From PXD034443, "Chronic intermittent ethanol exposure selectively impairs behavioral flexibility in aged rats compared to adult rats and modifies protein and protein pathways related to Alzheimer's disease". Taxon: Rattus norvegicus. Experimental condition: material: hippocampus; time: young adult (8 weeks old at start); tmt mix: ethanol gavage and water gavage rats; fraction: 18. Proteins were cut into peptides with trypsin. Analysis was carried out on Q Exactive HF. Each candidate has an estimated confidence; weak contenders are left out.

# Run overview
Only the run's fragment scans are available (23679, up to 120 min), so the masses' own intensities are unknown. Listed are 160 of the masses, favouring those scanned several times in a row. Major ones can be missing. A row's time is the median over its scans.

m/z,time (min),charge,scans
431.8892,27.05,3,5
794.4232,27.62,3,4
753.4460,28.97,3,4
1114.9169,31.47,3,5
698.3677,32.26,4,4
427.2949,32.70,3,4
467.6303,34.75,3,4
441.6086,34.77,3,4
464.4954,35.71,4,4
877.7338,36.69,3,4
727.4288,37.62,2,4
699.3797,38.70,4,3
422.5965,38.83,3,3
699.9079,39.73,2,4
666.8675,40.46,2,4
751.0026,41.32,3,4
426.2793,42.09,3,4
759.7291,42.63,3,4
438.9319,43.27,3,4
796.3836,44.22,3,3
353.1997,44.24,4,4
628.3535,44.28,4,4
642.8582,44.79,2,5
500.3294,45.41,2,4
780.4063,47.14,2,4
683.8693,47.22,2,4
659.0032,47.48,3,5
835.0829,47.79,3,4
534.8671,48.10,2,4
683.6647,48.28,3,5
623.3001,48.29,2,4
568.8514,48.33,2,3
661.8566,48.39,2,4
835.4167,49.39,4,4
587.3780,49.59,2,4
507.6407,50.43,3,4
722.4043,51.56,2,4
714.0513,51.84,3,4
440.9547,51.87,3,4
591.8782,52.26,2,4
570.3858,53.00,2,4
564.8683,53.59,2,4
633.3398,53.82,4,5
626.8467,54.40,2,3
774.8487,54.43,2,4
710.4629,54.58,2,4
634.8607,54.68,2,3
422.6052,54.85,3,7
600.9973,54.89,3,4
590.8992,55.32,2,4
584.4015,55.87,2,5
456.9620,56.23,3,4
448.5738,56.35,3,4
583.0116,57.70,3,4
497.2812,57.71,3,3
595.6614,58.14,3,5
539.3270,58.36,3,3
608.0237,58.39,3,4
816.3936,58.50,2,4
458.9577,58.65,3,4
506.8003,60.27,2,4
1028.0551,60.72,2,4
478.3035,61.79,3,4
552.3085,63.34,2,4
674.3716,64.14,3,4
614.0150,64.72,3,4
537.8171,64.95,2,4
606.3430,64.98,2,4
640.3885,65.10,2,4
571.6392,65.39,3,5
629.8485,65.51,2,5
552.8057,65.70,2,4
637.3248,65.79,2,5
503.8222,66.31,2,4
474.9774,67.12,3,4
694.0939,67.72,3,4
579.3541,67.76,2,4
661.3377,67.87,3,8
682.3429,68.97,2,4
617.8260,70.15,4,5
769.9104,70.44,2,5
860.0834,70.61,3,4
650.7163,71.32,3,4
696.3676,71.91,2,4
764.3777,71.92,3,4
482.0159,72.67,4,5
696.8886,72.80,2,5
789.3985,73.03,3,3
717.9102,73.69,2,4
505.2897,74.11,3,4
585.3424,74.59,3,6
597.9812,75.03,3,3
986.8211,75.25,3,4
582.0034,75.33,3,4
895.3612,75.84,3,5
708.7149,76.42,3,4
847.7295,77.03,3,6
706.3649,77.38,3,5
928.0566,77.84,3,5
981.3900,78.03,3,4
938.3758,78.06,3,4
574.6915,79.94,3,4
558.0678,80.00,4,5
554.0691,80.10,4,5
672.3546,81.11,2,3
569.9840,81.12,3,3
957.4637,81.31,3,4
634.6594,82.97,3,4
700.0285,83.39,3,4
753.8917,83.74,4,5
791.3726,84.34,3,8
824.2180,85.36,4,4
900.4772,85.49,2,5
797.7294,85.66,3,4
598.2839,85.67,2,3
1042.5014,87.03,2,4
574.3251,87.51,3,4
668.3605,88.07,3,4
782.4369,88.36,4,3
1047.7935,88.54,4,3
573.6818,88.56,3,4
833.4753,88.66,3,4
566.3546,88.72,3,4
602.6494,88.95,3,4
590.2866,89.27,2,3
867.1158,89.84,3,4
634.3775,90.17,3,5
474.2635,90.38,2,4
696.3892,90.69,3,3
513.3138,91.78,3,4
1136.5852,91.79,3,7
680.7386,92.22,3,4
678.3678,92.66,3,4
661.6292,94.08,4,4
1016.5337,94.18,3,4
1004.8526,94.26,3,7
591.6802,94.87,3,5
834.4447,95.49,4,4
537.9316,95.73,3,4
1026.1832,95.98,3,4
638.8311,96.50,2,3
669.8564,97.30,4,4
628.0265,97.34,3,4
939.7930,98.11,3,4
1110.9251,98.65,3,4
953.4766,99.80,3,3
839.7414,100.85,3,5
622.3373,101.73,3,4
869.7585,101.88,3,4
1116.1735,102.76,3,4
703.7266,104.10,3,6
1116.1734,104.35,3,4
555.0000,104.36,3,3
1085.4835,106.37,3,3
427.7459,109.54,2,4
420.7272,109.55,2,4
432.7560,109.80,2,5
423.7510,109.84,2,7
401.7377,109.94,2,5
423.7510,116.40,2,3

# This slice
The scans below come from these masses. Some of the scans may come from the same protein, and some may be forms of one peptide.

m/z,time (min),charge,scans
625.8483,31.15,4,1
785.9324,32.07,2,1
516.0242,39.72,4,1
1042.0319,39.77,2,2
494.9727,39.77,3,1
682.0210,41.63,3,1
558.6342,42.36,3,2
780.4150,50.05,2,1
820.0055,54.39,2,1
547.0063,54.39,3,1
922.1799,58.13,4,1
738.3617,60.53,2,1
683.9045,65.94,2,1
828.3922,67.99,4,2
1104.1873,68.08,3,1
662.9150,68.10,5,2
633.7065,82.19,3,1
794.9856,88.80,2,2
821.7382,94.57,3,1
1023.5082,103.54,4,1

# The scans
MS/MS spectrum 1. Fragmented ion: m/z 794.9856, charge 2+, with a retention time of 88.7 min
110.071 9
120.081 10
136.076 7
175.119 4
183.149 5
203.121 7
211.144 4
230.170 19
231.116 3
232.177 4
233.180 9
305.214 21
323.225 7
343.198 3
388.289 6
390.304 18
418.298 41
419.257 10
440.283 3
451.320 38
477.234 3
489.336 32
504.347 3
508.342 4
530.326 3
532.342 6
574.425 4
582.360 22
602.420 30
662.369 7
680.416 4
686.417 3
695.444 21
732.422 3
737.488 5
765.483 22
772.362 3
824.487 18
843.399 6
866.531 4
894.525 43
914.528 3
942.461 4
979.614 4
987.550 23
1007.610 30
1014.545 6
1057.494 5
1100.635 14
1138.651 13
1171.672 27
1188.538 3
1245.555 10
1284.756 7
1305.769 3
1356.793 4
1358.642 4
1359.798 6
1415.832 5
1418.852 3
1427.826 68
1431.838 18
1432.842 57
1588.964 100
Top candidate: (tmtpro)-IALYELMK(tmtpro)
Posterior probability: 0.99
Other contenders: none found
Peak assignments: [(136.076, "Imm-Y"), (305.214, "whole tag"), (390.304, "a1"), (418.298, "b1"), (451.320, "y1"), (477.234, "int(ALYE)"), (489.336, "b2"), (574.425, "a3"), (582.360, "y2"), (602.420, "b3"), (695.444, "y3"), (737.488, "a4"), (765.483, "b4"), (824.487, "y4"), (866.531, "a5"), (894.525, "b5"), (979.614, "a6"), (987.550, "y5"), (1007.610, "b6"), (1100.635, "y6"), (1138.651, "b7"), (1171.672, "y7"), (1588.964, "p")]

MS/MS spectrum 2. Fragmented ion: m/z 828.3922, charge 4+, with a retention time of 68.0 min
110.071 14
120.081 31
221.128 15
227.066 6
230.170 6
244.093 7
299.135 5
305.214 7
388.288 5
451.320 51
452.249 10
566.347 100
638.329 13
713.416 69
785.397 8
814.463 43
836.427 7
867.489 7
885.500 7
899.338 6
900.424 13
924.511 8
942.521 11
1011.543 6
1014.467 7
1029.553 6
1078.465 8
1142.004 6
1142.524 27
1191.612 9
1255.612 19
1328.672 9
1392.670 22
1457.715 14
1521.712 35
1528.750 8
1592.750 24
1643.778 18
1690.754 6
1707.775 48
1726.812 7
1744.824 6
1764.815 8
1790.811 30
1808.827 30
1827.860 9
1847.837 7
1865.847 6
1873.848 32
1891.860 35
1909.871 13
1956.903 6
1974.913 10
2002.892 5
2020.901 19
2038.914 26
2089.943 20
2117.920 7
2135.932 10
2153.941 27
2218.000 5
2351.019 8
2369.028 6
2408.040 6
Top candidate: (tmtpro)-M(ox)WFDNQIHEADTTEDQSGATFDK(tmtpro)
Posterior probability: 0.70
Other contenders: (tmtpro)-MW(ox)FDNQIHEADTTEDQSGATFDK(tmtpro) (prob. 0.30)
The peaks do not settle the modification site.
Peak assignments, taking the likeliest candidate: [(110.071, "Imm-H"), (120.081, "Imm-F"), (244.093, "int(DQ)"), (305.214, "whole tag"), (451.320, "y1"), (452.249, "b1"), (566.347, "y2"), (638.329, "b2"), (713.416, "y3"), (785.397, "b3"), (814.463, "y4"), (836.427, "b4-64"), (867.489, "y5-18"), (885.500, "y5"), (900.424, "b4"), (924.511, "y6-18"), (942.521, "y6"), (1011.543, "y7-18"), (1014.467, "b5"), (1029.553, "y7"), (1142.524, "b6"), (1191.612, "b7-64"), (1255.612, "b7"), (1328.672, "b8-64"), (1392.670, "b8"), (1457.715, "b9-64"), (1521.712, "b9"), (1528.750, "b10-64"), (1592.750, "b10"), (1643.778, "b11-64"), (1690.754, "b11-17"), (1707.775, "b11"), (1744.824, "b12-64"), (1790.811, "b12-18"), (1808.827, "b12"), (1891.860, "b13-18"), (1909.871, "b13"), (1974.913, "b14-64"), (2020.901, "b14-18"), (2038.914, "b14"), (2089.943, "b15-64"), (2135.932, "b15-18"), (2153.941, "b15"), (2218.000, "b16-64"), (2351.019, "b17-18"), (2369.028, "b17"), (2408.040, "b18-18")]

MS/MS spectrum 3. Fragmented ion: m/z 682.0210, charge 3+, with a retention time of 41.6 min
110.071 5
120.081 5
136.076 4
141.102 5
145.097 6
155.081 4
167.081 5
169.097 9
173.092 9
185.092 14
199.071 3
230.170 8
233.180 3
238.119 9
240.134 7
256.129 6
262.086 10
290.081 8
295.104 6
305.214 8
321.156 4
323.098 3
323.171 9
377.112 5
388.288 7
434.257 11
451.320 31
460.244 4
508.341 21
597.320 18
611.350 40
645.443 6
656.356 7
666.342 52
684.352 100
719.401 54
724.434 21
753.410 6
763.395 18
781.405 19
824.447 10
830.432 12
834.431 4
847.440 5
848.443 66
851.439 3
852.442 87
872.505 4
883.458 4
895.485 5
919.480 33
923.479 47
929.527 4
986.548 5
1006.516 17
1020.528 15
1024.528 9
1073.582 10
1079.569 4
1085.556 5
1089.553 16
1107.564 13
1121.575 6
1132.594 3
Top candidate: (tmtpro)-EYSPAATTAEN(-nh3)GGGK(tmtpro)
Posterior probability: 0.70
Other contenders: none found
Peak assignments: [(136.076, "Imm-Y"), (141.102, "int(PA-28)"), (145.097, "int(AT-28)"), (155.081, "int(AT-18)"), (167.081, "int(SP-18)"), (169.097, "int(PA)"), (173.092, "int(AT)"), (185.092, "int(SP)"), (238.119, "int(SPA-18)"), (240.134, "int(PAA)"), (256.129, "int(SPA)"), (305.214, "whole tag"), (434.257, "b1"), (451.320, "y1"), (460.244, "y7^2"), (508.341, "y2"), (597.320, "b2"), (656.356, "a3"), (666.342, "b3-18"), (684.352, "b3"), (719.401, "y5"), (753.410, "a4"), (763.395, "b4-18"), (781.405, "b4"), (824.447, "a5"), (830.432, "y6-18"), (834.431, "b5-18"), (848.443, "y6"), (852.442, "b5"), (895.485, "a6"), (919.480, "y7"), (923.479, "b6"), (1006.516, "b7-18"), (1020.528, "y8"), (1024.528, "b7"), (1107.564, "b8-18"), (1121.575, "y9")]

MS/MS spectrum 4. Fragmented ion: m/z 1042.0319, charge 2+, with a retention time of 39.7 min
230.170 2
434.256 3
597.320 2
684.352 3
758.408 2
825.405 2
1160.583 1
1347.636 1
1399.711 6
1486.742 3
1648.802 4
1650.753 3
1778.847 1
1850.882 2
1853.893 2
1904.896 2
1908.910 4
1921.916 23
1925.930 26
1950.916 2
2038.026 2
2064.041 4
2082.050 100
Top candidate: (tmtpro)-EYSPAATTAENGGGK(tmtpro) with a sodium ion in place of a proton (+21.982 Da) (unlocalised)
Posterior probability: 0.40
Other contenders: none found
Peak assignments: [(434.256, "b1"), (597.320, "b2"), (684.352, "b3"), (825.405, "y14^2"), (1160.583, "y9"), (1347.636, "b10"), (1399.711, "y12"), (1486.742, "y13")]

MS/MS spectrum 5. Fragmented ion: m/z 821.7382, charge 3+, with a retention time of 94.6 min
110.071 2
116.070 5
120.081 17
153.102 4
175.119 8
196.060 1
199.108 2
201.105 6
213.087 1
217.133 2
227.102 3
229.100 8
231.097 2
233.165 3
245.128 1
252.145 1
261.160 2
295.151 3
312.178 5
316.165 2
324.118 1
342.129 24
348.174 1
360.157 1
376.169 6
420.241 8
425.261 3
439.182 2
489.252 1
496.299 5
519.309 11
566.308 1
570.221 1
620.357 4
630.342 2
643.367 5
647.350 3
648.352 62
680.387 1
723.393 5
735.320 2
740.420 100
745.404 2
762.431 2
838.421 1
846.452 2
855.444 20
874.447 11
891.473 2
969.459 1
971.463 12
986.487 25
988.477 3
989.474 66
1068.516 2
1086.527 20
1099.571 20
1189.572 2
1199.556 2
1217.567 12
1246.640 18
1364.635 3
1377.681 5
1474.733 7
Top candidate: (tmtpro)-DVEPEDPMFLMDPFAIHR
Posterior probability: 0.99
Other contenders: none found
Peak assignments: [(110.071, "Imm-H"), (120.081, "Imm-F"), (175.119, "y1"), (199.108, "int(EP-28)"), (201.105, "int(PM-28)"), (213.087, "int(DP)"), (217.133, "int(PF-28)"), (227.102, "int(EP)"), (229.100, "int(PM)"), (233.165, "int(FL-28)"), (245.128, "int(PF)"), (261.160, "int(FL)"), (295.151, "y2-17"), (312.178, "y2"), (316.165, "int(PFA)"), (324.118, "int(PED-18)"), (342.129, "int(PED)"), (360.157, "int(LMD)"), (376.169, "int(PMF)"), (420.241, "b1"), (425.261, "y3"), (439.182, "int(PEDP)"), (489.252, "int(PMFL)"), (496.299, "y4"), (519.309, "b2"), (566.308, "int(PFAIH)"), (570.221, "int(PEDPM)"), (620.357, "a3"), (630.342, "b3-18"), (643.367, "y5"), (648.352, "b3"), (723.393, "y6-17"), (735.320, "int(PMFLMD)"), (740.420, "y6"), (745.404, "b4"), (838.421, "y7-17"), (846.452, "a5"), (855.444, "y7"), (874.447, "b5"), (969.459, "y8-17"), (971.463, "b6-18"), (986.487, "y8"), (989.474, "b6"), (1068.516, "b7-18"), (1086.527, "b7"), (1099.571, "y9"), (1189.572, "a8"), (1199.556, "b8-18"), (1217.567, "b8"), (1246.640, "y10"), (1364.635, "b9"), (1377.681, "y11"), (1474.733, "y12")]

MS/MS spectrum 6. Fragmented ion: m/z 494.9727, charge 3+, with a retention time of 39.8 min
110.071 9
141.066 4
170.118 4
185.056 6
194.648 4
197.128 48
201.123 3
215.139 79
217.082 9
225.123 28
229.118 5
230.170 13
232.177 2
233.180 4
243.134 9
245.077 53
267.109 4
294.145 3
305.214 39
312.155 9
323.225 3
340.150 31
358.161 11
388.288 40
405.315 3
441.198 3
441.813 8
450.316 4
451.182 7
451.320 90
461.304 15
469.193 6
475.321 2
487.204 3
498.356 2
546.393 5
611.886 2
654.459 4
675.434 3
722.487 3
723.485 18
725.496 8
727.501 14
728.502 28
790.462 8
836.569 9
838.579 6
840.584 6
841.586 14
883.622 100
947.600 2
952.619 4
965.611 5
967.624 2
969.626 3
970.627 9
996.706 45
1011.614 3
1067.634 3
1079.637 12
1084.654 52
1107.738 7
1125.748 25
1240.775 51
Top candidate: ELDELK(tmtpro)K(tmtpro)
Posterior probability: 0.95
Other contenders: none found
Peak assignments: [(201.123, "int(LD-28)"), (215.139, "a2"), (217.082, "int(DE-28)"), (225.123, "b2-18"), (229.118, "int(LD)"), (243.134, "b2"), (245.077, "int(DE)"), (305.214, "whole tag"), (340.150, "b3-18"), (358.161, "b3"), (451.320, "y1"), (469.193, "b4-18"), (487.204, "b4"), (546.393, "int(LK(tmtpro))"), (611.886, "y5-18^2"), (675.434, "int(ELK(tmtpro))"), (790.462, "int(DELK(tmtpro))"), (883.622, "y2"), (996.706, "y3"), (1107.738, "y4-18"), (1125.748, "y4"), (1240.775, "y5")]

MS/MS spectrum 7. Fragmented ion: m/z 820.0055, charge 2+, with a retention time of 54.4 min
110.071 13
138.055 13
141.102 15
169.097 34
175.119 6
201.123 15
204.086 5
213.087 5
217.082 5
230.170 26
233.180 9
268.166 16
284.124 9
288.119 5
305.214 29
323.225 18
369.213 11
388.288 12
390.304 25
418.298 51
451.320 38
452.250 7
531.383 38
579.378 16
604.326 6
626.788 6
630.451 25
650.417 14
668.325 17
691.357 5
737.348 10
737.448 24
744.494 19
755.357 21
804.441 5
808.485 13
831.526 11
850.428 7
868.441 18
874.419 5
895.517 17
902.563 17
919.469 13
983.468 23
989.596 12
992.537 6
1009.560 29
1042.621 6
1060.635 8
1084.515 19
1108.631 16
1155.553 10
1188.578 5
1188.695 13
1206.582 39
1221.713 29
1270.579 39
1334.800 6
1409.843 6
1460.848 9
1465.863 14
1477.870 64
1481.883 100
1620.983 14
Top candidate: (tmtpro)-ILVNSASAQK(tmtpro)
Posterior probability: 0.99
Other contenders: none found
Peak assignments: [(305.214, "whole tag"), (390.304, "a1"), (418.298, "b1"), (451.320, "y1"), (531.383, "b2"), (579.378, "y2"), (630.451, "b3"), (650.417, "y3"), (737.448, "y4"), (744.494, "b4"), (808.485, "y5"), (831.526, "b5"), (895.517, "y6"), (902.563, "b6"), (989.596, "b7"), (992.537, "y7-17"), (1009.560, "y7"), (1042.621, "b8-18"), (1060.635, "b8"), (1108.631, "y8"), (1188.695, "b9"), (1221.713, "y9")]

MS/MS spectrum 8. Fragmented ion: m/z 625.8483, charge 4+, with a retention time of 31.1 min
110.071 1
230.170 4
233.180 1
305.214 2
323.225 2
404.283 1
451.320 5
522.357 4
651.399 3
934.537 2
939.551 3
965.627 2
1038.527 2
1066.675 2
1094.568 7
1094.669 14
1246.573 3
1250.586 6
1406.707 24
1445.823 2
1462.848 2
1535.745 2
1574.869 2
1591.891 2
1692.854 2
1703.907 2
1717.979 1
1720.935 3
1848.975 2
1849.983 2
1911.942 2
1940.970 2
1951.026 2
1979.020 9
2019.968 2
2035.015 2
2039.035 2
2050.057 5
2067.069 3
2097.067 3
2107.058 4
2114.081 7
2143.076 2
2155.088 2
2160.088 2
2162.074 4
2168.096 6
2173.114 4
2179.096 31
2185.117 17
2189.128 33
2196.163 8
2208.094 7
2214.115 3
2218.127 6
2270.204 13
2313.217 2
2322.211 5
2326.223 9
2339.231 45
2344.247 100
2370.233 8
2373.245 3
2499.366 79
Top candidate: (tmtpro)-VK(tmtpro)EEPRDEEEEAK(tmtpro)
Posterior probability: 0.99
Other contenders: none found
Peak assignments: [(305.214, "whole tag"), (404.283, "b1"), (451.320, "y1"), (522.357, "y2"), (651.399, "y3"), (965.627, "b3"), (1038.527, "y6"), (1066.675, "a4"), (1094.669, "b4"), (1406.707, "y9"), (1445.823, "b7-17"), (1462.848, "b7"), (1535.745, "y10"), (1574.869, "b8-17"), (1591.891, "b8"), (1703.907, "b9-17"), (1720.935, "b9"), (1849.983, "b10"), (1951.026, "a11"), (1979.020, "b11"), (2050.057, "b12")]

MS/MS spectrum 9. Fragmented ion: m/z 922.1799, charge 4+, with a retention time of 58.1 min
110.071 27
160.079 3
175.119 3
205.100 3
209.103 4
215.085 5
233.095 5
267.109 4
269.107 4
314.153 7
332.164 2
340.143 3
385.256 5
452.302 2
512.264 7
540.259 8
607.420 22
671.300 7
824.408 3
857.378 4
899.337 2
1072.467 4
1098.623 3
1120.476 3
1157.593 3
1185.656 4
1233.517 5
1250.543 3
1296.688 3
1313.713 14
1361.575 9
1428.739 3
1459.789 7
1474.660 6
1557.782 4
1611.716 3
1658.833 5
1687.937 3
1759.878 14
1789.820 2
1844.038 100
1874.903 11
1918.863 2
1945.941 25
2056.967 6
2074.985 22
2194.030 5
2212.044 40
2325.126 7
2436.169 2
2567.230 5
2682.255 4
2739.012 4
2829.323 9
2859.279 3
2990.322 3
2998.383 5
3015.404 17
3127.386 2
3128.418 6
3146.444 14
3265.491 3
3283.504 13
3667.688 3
Top candidate: MTVAHMWFDNQIHEADTTEDQSGATFDK(tmtpro)R
Posterior probability: 0.99
Other contenders: none found
Peak assignments: [(110.071, "Imm-H"), (175.119, "y1"), (205.100, "a2"), (209.103, "int(AH)"), (215.085, "b2-18"), (233.095, "b2"), (267.109, "int(HE)"), (269.107, "int(HM)"), (314.153, "b3-18"), (332.164, "b3"), (340.143, "int(AHM)"), (512.264, "a5"), (540.259, "b5"), (607.420, "y2"), (671.300, "b6"), (857.378, "b7"), (1098.623, "y7"), (1120.476, "b19-18^2"), (1185.656, "y8"), (1233.517, "b10"), (1296.688, "y9-17"), (1313.713, "y9"), (1361.575, "b11"), (1428.739, "y10"), (1474.660, "b12"), (1557.782, "y11"), (1611.716, "b13"), (1658.833, "y12"), (1759.878, "y13"), (1874.903, "y14"), (1945.941, "y15"), (2056.967, "y16-18"), (2074.985, "y16"), (2194.030, "y17-18"), (2212.044, "y17"), (2325.126, "y18"), (2436.169, "y19-17"), (2567.230, "y20"), (2682.255, "y21"), (2829.323, "y22"), (2998.383, "y23-17"), (3015.404, "y23"), (3128.418, "y24-18"), (3146.444, "y24"), (3265.491, "y25-18"), (3283.504, "y25")]

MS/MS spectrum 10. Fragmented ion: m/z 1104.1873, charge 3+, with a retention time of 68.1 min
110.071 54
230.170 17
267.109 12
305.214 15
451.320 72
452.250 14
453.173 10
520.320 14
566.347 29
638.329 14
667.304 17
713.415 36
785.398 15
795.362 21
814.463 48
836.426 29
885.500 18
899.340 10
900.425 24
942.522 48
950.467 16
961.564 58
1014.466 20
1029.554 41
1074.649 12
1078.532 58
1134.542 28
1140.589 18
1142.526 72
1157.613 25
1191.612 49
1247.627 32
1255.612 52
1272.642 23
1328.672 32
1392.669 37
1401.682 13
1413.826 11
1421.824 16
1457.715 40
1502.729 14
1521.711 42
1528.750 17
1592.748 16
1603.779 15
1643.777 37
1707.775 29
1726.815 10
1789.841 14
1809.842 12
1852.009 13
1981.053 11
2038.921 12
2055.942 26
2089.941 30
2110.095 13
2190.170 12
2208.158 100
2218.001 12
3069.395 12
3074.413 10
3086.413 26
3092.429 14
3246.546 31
Top candidate: (tmtpro)-M(ox)WFDNQIHEADTTEDQSGATFDK(tmtpro)
Posterior probability: 0.98
Other contenders: none found
Peak assignments: [(110.071, "Imm-H"), (267.109, "int(HE)"), (305.214, "whole tag"), (451.320, "y1"), (452.250, "b1"), (453.173, "int(HEAD)"), (566.347, "y2"), (638.329, "b2"), (713.415, "y3"), (785.398, "b3"), (814.463, "y4"), (836.426, "b4-64"), (885.500, "y5"), (900.425, "b4"), (942.522, "y6"), (950.467, "b5-64"), (1014.466, "b5"), (1029.554, "y7"), (1078.532, "b6-64"), (1140.589, "y8-17"), (1142.526, "b6"), (1157.613, "y8"), (1191.612, "b7-64"), (1255.612, "b7"), (1272.642, "y9"), (1328.672, "b8-64"), (1392.669, "b8"), (1401.682, "y10"), (1457.715, "b9-64"), (1502.729, "y11"), (1521.711, "b9"), (1528.750, "b10-64"), (1592.748, "b10"), (1603.779, "y12"), (1643.777, "b11-64"), (1707.775, "b11"), (1789.841, "y14"), (2038.921, "b14"), (2055.942, "y16"), (2089.941, "b15-64"), (2218.001, "b16-64")]

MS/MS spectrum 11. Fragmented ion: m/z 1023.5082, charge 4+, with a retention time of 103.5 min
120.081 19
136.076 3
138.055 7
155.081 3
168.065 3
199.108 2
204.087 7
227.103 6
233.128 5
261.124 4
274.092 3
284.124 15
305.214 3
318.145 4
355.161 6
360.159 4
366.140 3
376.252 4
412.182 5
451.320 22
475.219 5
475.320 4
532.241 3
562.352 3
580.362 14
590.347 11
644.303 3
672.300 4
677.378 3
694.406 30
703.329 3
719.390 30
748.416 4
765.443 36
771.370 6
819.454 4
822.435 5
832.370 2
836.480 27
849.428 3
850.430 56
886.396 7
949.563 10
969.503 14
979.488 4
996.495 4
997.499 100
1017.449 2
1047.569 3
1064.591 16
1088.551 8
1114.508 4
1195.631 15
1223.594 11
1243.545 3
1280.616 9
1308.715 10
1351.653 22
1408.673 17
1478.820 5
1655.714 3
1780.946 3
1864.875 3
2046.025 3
Top candidate: (tmtpro)-AVDEMFPEGAGPYVDLDEAGGSTGLLMDLAANEK(tmtpro)
Posterior probability: 0.99
Other contenders: none found
Peak assignments: [(120.081, "Imm-F"), (136.076, "Imm-Y"), (155.081, "int(GP)"), (199.108, "int(PE-28)"), (227.103, "int(PE)"), (233.128, "int(PY-28)"), (261.124, "int(PY)"), (284.124, "int(PEG)"), (305.214, "whole tag"), (318.145, "int(GPY)"), (355.161, "int(PEGA)"), (360.159, "int(LMD)"), (376.252, "b1"), (412.182, "int(PEGAG)"), (451.320, "y1"), (475.219, "int(PYVD)"), (475.320, "b2"), (562.352, "a3"), (580.362, "y2"), (590.347, "b3"), (677.378, "y3-17"), (694.406, "y3"), (703.329, "int(PYVDLD)"), (719.390, "b4"), (748.416, "y4-17"), (765.443, "y4"), (819.454, "y5-17"), (822.435, "a5"), (836.480, "y5"), (850.430, "b5"), (949.563, "y6"), (969.503, "a6"), (979.488, "b6-18"), (997.499, "b6"), (1047.569, "y7-17"), (1064.591, "y7"), (1195.631, "y8"), (1223.594, "b8"), (1280.616, "b9"), (1308.715, "y9"), (1351.653, "b10"), (1408.673, "b11"), (1478.820, "y11"), (1780.946, "y15"), (1864.875, "b15-18")]

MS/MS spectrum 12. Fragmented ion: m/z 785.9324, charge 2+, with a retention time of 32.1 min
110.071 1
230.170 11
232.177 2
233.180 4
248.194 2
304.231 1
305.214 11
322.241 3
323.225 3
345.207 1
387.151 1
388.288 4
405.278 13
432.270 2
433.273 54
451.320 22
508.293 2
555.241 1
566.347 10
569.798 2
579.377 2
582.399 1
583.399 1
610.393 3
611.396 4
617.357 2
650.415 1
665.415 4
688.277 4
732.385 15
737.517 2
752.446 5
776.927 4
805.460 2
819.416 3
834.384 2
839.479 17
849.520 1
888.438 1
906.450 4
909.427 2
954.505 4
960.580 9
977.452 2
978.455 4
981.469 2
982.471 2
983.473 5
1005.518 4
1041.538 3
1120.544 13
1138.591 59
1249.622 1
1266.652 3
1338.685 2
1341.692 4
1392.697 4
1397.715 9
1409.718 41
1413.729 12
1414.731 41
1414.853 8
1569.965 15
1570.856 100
Top candidate: (tmtpro)-QPSDSSVDK(tmtpro)
Posterior probability: 0.99
Other contenders: none found
Peak assignments: [(305.214, "whole tag"), (387.151, "int(PSDS)"), (405.278, "a1"), (433.273, "b1"), (451.320, "y1"), (566.347, "y2"), (569.798, "y8^2"), (617.357, "b3"), (665.415, "y3"), (732.385, "b4"), (752.446, "y4"), (776.927, "p-18^2"), (819.416, "b5"), (839.479, "y5"), (888.438, "b6-18"), (906.450, "b6"), (954.505, "y6"), (1005.518, "b7"), (1041.538, "y7"), (1120.544, "b8"), (1138.591, "y8"), (1570.856, "p")]

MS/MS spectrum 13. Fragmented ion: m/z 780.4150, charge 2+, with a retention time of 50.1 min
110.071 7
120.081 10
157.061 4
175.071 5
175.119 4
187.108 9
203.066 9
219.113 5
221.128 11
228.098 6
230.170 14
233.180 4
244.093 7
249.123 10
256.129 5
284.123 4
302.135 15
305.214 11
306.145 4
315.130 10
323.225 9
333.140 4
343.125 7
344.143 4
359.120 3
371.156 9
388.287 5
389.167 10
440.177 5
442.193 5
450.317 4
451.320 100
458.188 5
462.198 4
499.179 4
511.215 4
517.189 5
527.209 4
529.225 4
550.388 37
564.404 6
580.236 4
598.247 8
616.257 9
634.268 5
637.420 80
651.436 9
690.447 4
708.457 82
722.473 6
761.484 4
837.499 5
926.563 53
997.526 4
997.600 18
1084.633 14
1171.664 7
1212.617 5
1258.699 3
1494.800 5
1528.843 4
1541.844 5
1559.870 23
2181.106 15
Top candidate: SDVSSSAFAASVK(tmtpro)
Posterior probability: 0.99
Other contenders: none found
Peak assignments: [(120.081, "Imm-F"), (175.071, "a2"), (187.108, "int(VS)"), (203.066, "b2"), (219.113, "int(AF)"), (284.123, "b3-18"), (302.135, "b3"), (305.214, "whole tag"), (306.145, "int(SAF)"), (333.140, "int(SSSA)"), (371.156, "b4-18"), (389.167, "b4"), (451.320, "y1"), (458.188, "b5-18"), (550.388, "y2"), (616.257, "b7-18"), (634.268, "b7"), (637.420, "y3"), (690.447, "y4-18"), (708.457, "y4"), (761.484, "y5-18"), (926.563, "y6"), (997.600, "y7"), (1084.633, "y8"), (1171.664, "y9"), (1258.699, "y10")]

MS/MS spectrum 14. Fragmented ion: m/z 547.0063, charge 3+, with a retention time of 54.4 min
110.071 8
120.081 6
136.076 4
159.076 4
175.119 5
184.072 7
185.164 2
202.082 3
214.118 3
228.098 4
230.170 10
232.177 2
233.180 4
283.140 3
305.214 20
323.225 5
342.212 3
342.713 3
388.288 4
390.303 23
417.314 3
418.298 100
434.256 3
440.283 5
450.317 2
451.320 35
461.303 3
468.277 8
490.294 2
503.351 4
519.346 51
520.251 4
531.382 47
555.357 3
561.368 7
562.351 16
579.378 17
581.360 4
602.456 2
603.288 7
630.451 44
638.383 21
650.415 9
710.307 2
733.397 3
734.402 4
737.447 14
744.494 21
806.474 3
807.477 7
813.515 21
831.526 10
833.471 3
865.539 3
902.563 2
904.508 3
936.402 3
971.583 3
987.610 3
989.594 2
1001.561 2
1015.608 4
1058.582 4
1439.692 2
Same neutral mass as scan 7, in a different charge state and at about the same time. Recurring here: scan 7's b4, b5, b6, b7, y1, y2, y3 and y4.
Top candidate: (tmtpro)-ILVNSASAQK(tmtpro)
Posterior probability: 0.99
Other contenders: none found
Peak assignments: [(159.076, "int(SA)"), (184.072, "int(NS-18)"), (202.082, "int(NS)"), (214.118, "int(VN)"), (305.214, "whole tag"), (390.303, "a1"), (418.298, "b1"), (451.320, "y1"), (531.382, "b2"), (561.368, "y2-18"), (562.351, "y2-17"), (579.378, "y2"), (602.456, "a3"), (630.451, "b3"), (650.415, "y3"), (737.447, "y4"), (744.494, "b4"), (813.515, "b5-18"), (831.526, "b5"), (902.563, "b6"), (971.583, "b7-18"), (989.594, "b7")]

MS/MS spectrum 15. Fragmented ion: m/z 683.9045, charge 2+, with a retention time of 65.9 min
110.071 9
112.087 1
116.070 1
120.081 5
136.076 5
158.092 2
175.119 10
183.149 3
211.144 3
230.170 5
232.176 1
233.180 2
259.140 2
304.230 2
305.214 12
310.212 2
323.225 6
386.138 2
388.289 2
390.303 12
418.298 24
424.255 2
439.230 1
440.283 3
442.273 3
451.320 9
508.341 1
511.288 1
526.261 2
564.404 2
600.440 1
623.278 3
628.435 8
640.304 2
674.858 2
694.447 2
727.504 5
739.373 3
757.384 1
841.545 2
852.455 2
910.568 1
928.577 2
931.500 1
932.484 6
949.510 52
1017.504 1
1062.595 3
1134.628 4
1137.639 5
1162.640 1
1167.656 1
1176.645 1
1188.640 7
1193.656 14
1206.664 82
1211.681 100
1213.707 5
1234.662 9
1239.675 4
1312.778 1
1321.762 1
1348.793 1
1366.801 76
Top candidate: (tmtpro)-LPLVNSYTR
Posterior probability: 0.99
Other contenders: none found
Peak assignments: [(112.087, "Imm-R-17"), (136.076, "Imm-Y"), (158.092, "y1-17"), (175.119, "y1"), (259.140, "y2-17"), (305.214, "whole tag"), (310.212, "int(PLV)"), (390.303, "a1"), (418.298, "b1"), (424.255, "int(PLVN)"), (439.230, "y3"), (511.288, "int(PLVNS)"), (526.261, "y4"), (600.440, "a3"), (623.278, "y5-17"), (628.435, "b3"), (640.304, "y5"), (727.504, "b4"), (739.373, "y6"), (841.545, "b5"), (852.455, "y7"), (910.568, "b6-18"), (928.577, "b6"), (931.500, "y8-18"), (932.484, "y8-17"), (949.510, "y8"), (1366.801, "p")]

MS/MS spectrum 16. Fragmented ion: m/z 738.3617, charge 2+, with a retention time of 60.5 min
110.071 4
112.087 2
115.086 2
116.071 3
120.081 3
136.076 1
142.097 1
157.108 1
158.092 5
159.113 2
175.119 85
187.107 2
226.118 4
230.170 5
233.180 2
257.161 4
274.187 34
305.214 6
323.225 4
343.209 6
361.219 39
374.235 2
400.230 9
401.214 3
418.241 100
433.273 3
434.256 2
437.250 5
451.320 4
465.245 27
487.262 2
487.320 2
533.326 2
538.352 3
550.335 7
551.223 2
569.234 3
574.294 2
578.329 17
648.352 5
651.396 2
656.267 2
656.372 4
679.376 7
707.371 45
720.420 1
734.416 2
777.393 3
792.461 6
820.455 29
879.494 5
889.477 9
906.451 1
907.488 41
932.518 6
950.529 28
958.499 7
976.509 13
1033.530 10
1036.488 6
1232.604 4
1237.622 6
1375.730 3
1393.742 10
Top candidate: (tmtpro)-C(cam)IELSC(triox)GSVR
Posterior probability: 0.90
Other contenders: none found
Peak assignments: [(112.087, "Imm-R-17"), (157.108, "y1-18"), (158.092, "y1-17"), (159.113, "int(SV-28)"), (175.119, "y1"), (187.107, "int(SV)"), (257.161, "y2-17"), (274.187, "y2"), (305.214, "whole tag"), (343.209, "y3-18"), (361.219, "y3"), (400.230, "y4-18"), (401.214, "y4-17"), (418.241, "y4"), (437.250, "a1"), (465.245, "b1"), (550.335, "a2"), (551.223, "y5-18"), (569.234, "y5"), (578.329, "b2"), (656.267, "y6"), (679.376, "a3"), (707.371, "b3"), (792.461, "a4"), (820.455, "b4"), (879.494, "a5"), (889.477, "b5-18"), (907.488, "b5")]

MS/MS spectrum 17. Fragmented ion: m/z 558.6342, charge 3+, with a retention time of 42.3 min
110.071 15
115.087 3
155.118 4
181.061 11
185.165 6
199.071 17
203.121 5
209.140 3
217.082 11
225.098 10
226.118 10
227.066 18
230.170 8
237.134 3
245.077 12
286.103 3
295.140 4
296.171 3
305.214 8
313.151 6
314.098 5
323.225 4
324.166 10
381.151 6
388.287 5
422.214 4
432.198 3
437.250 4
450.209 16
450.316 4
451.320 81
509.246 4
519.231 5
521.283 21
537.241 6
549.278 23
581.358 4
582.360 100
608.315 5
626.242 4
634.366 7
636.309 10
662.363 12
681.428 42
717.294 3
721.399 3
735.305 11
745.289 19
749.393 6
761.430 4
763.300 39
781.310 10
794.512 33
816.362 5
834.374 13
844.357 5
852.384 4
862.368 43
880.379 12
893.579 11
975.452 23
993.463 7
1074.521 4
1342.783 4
Top candidate: EDSPQSHVLVMK(tmtpro)
Posterior probability: 0.99
Other contenders: none found
Peak assignments: [(110.071, "Imm-H"), (209.140, "int(HV-28)"), (217.082, "a2"), (225.098, "int(SH)"), (226.118, "int(PQ)"), (227.066, "b2-18"), (237.134, "int(HV)"), (245.077, "b2"), (295.140, "int(SPQ-18)"), (305.214, "whole tag"), (313.151, "int(SPQ)"), (314.098, "b3-18"), (324.166, "int(SHV)"), (437.250, "int(SHVL)"), (450.209, "int(PQSH)"), (451.320, "y1"), (549.278, "int(PQSHV)"), (582.360, "y2"), (626.242, "b6-18"), (662.363, "int(PQSHVL)"), (681.428, "y3"), (763.300, "b7-18"), (781.310, "b7"), (794.512, "y4"), (852.384, "a8"), (862.368, "b8-18"), (880.379, "b8"), (893.579, "y5"), (975.452, "b9-18"), (993.463, "b9"), (1074.521, "b10-18"), (1342.783, "y9")]

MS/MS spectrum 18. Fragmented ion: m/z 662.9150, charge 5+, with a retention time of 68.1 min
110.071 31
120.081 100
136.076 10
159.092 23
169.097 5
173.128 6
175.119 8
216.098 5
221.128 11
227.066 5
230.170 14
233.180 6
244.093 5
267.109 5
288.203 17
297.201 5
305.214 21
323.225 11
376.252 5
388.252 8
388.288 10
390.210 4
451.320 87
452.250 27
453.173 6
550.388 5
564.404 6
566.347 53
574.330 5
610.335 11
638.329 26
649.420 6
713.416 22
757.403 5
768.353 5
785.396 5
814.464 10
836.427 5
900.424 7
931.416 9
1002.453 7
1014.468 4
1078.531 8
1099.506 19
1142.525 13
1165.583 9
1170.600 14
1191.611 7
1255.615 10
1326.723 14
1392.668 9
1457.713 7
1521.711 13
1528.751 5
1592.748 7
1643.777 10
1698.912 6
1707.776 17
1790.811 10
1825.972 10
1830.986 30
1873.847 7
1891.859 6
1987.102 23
Same neutral mass as scan 10, at another charge and at about the same time. The peaks in common include that scan's b8, b9, b10, b11, y1, y2, y3 and y4.
Top candidate: (tmtpro)-M(ox)WFDNQIHEADTTEDQSGATFDK(tmtpro)
Posterior probability: 0.95
Other contenders: none found
Peak assignments: [(110.071, "Imm-H"), (120.081, "Imm-F"), (159.092, "Imm-W"), (216.098, "int(QS)"), (244.093, "int(DQ)"), (267.109, "int(HE)"), (305.214, "whole tag"), (451.320, "y1"), (452.250, "b1"), (453.173, "int(HEAD)"), (566.347, "y2"), (574.330, "b2-64"), (610.335, "a2"), (638.329, "b2"), (713.416, "y3"), (757.403, "a3"), (785.396, "b3"), (814.464, "y4"), (836.427, "b4-64"), (900.424, "b4"), (1014.468, "b5"), (1078.531, "b6-64"), (1142.525, "b6"), (1191.611, "b7-64"), (1255.615, "b7"), (1392.668, "b8"), (1457.713, "b9-64"), (1521.711, "b9"), (1528.751, "b10-64"), (1592.748, "b10"), (1643.777, "b11-64"), (1707.776, "b11"), (1790.811, "b12-18"), (1891.859, "b13-18")]

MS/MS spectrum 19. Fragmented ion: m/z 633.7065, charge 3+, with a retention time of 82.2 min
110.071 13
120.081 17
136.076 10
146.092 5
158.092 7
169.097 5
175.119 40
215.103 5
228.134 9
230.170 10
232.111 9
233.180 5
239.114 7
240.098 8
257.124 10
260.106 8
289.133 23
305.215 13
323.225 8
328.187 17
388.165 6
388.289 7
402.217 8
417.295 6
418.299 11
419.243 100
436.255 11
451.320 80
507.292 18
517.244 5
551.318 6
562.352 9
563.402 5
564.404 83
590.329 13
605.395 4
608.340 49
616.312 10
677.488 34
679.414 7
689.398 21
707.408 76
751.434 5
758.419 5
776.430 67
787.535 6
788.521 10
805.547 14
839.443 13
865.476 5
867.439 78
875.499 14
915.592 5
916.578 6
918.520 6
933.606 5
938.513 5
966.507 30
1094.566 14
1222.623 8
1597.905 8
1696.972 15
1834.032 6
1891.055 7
Top candidate: (tmtpro)-MATVC(cam)VQQLLK(tmtpro)
Posterior probability: 0.99
Other contenders: none found
Peak assignments: [(228.134, "int(VQ)"), (232.111, "int(VC(cam)-28)"), (257.124, "int(QQ)"), (260.106, "int(VC(cam))"), (305.215, "whole tag"), (388.165, "int(C(cam)VQ)"), (436.255, "b1"), (451.320, "y1"), (507.292, "b2"), (564.404, "y2"), (590.329, "b3-18"), (608.340, "b3"), (677.488, "y3"), (679.414, "a4"), (689.398, "b4-18"), (707.408, "b4"), (787.535, "y4-18"), (788.521, "y4-17"), (805.547, "y4"), (839.443, "a5"), (867.439, "b5"), (916.578, "y5-17"), (933.606, "y5"), (938.513, "a6"), (966.507, "b6"), (1094.566, "b7"), (1222.623, "b8")]

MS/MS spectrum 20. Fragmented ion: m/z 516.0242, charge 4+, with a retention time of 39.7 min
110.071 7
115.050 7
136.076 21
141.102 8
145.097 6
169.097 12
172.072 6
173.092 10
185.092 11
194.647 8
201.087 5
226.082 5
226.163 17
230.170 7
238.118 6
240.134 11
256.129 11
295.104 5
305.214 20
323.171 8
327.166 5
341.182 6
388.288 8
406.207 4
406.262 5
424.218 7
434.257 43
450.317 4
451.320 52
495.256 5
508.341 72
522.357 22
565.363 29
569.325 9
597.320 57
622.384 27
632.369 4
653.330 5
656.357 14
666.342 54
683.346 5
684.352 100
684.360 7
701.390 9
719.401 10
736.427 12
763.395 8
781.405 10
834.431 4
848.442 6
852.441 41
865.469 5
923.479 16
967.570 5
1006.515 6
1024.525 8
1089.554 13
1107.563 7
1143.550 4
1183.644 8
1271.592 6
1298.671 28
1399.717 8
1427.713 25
Top candidate: (tmtpro)-EYSPAATTAENGGGK(tmtpro)
Posterior probability: 0.99
Other contenders: none found
Peak assignments: [(115.050, "int(GG)"), (136.076, "Imm-Y"), (141.102, "int(PA-28)"), (145.097, "int(AT-28)"), (169.097, "int(PA)"), (172.072, "int(NG)"), (173.092, "int(AT)"), (185.092, "int(SP)"), (201.087, "int(AE)"), (226.163, "y1^2"), (238.118, "int(SPA-18)"), (240.134, "int(PAA)"), (256.129, "int(SPA)"), (305.214, "whole tag"), (327.166, "int(SPAA)"), (341.182, "int(PAAT)"), (406.262, "a1"), (434.257, "b1"), (451.320, "y1"), (508.341, "y2"), (565.363, "y3"), (569.325, "a2"), (597.320, "b2"), (622.384, "y4"), (656.357, "a3"), (666.342, "b3-18"), (684.352, "b3"), (719.401, "y5-17"), (736.427, "y5"), (763.395, "b4-18"), (781.405, "b4"), (834.431, "b5-18"), (848.442, "y6-17"), (852.441, "b5"), (865.469, "y6"), (923.479, "b6"), (1006.515, "b7-18"), (1024.525, "b7"), (1107.563, "b8-18")]

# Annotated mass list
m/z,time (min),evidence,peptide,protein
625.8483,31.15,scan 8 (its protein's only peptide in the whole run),(tmtpro)-VK(tmtpro)EEPRDEEEEAK(tmtpro),Polr3d (rests on one peptide)
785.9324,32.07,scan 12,(tmtpro)-QPSDSSVDK(tmtpro),Htt
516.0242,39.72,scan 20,(tmtpro)-EYSPAATTAENGGGK(tmtpro),Atp1a2
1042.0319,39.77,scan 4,"(tmtpro)-EYSPAATTAENGGGK(tmtpro), carrying a sodium ion in place of a proton (+21.982 Da) at an undetermined site (only a guess)","Atp1a2, if the peptide is right"
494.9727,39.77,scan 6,ELDELK(tmtpro)K(tmtpro),Atp1a2
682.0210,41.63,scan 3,(tmtpro)-EYSPAATTAEN(-nh3)GGGK(tmtpro) (uncertain),"Atp1a2, if the peptide is right"
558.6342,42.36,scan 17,EDSPQSHVLVMK(tmtpro),Atp1a2
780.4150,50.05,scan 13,SDVSSSAFAASVK(tmtpro),Htt
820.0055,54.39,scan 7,(tmtpro)-ILVNSASAQK(tmtpro),Clasp2
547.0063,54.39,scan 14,(tmtpro)-ILVNSASAQK(tmtpro),Clasp2
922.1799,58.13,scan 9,MTVAHMWFDNQIHEADTTEDQSGATFDK(tmtpro)R,Atp1a2
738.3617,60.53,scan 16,(tmtpro)-C(cam)IELSC(triox)GSVR,Atp1a2
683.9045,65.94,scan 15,(tmtpro)-LPLVNSYTR,Htt
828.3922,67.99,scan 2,(tmtpro)-M(ox)WFDNQIHEADTTEDQSGATFDK(tmtpro) (site uncertain),Atp1a2
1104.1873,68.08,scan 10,(tmtpro)-M(ox)WFDNQIHEADTTEDQSGATFDK(tmtpro),Atp1a2
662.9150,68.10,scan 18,(tmtpro)-M(ox)WFDNQIHEADTTEDQSGATFDK(tmtpro),Atp1a2
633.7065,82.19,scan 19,(tmtpro)-MATVC(cam)VQQLLK(tmtpro),Htt
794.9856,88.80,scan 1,(tmtpro)-IALYELMK(tmtpro),Clasp2
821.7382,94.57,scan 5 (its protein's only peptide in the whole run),(tmtpro)-DVEPEDPMFLMDPFAIHR,Mlf2 (rests on one peptide)
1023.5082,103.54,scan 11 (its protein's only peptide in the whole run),(tmtpro)-AVDEMFPEGAGPYVDLDEAGGSTGLLMDLAANEK(tmtpro),Cops9 (rests on one peptide)

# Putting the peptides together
- Scans 1, 7 and 14: 2 peptides of CLIP-associating protein 2 (Clasp2, Q99JD4). These scans cover residues 489-498 and 1071-1078 of its 1286 residues.
- Scans 2, 6, 9, 10, 16, 17, 18 and 20: 6 peptides of Sodium/potassium-transporting ATPase subunit alpha-2 (Atp1a2, P06686). These scans cover residues 8-22, 29-35, 384-412, 457-466 and 494-505 of its 1020 residues. Scans 3 and 4 may belong here too.
- Scans 12, 13, 15 and 19: 4 peptides of Huntingtin (Htt, P51111). These scans cover residues 429-441, 609-617, 1278-1288 and 2370-2378 of its 3110 residues.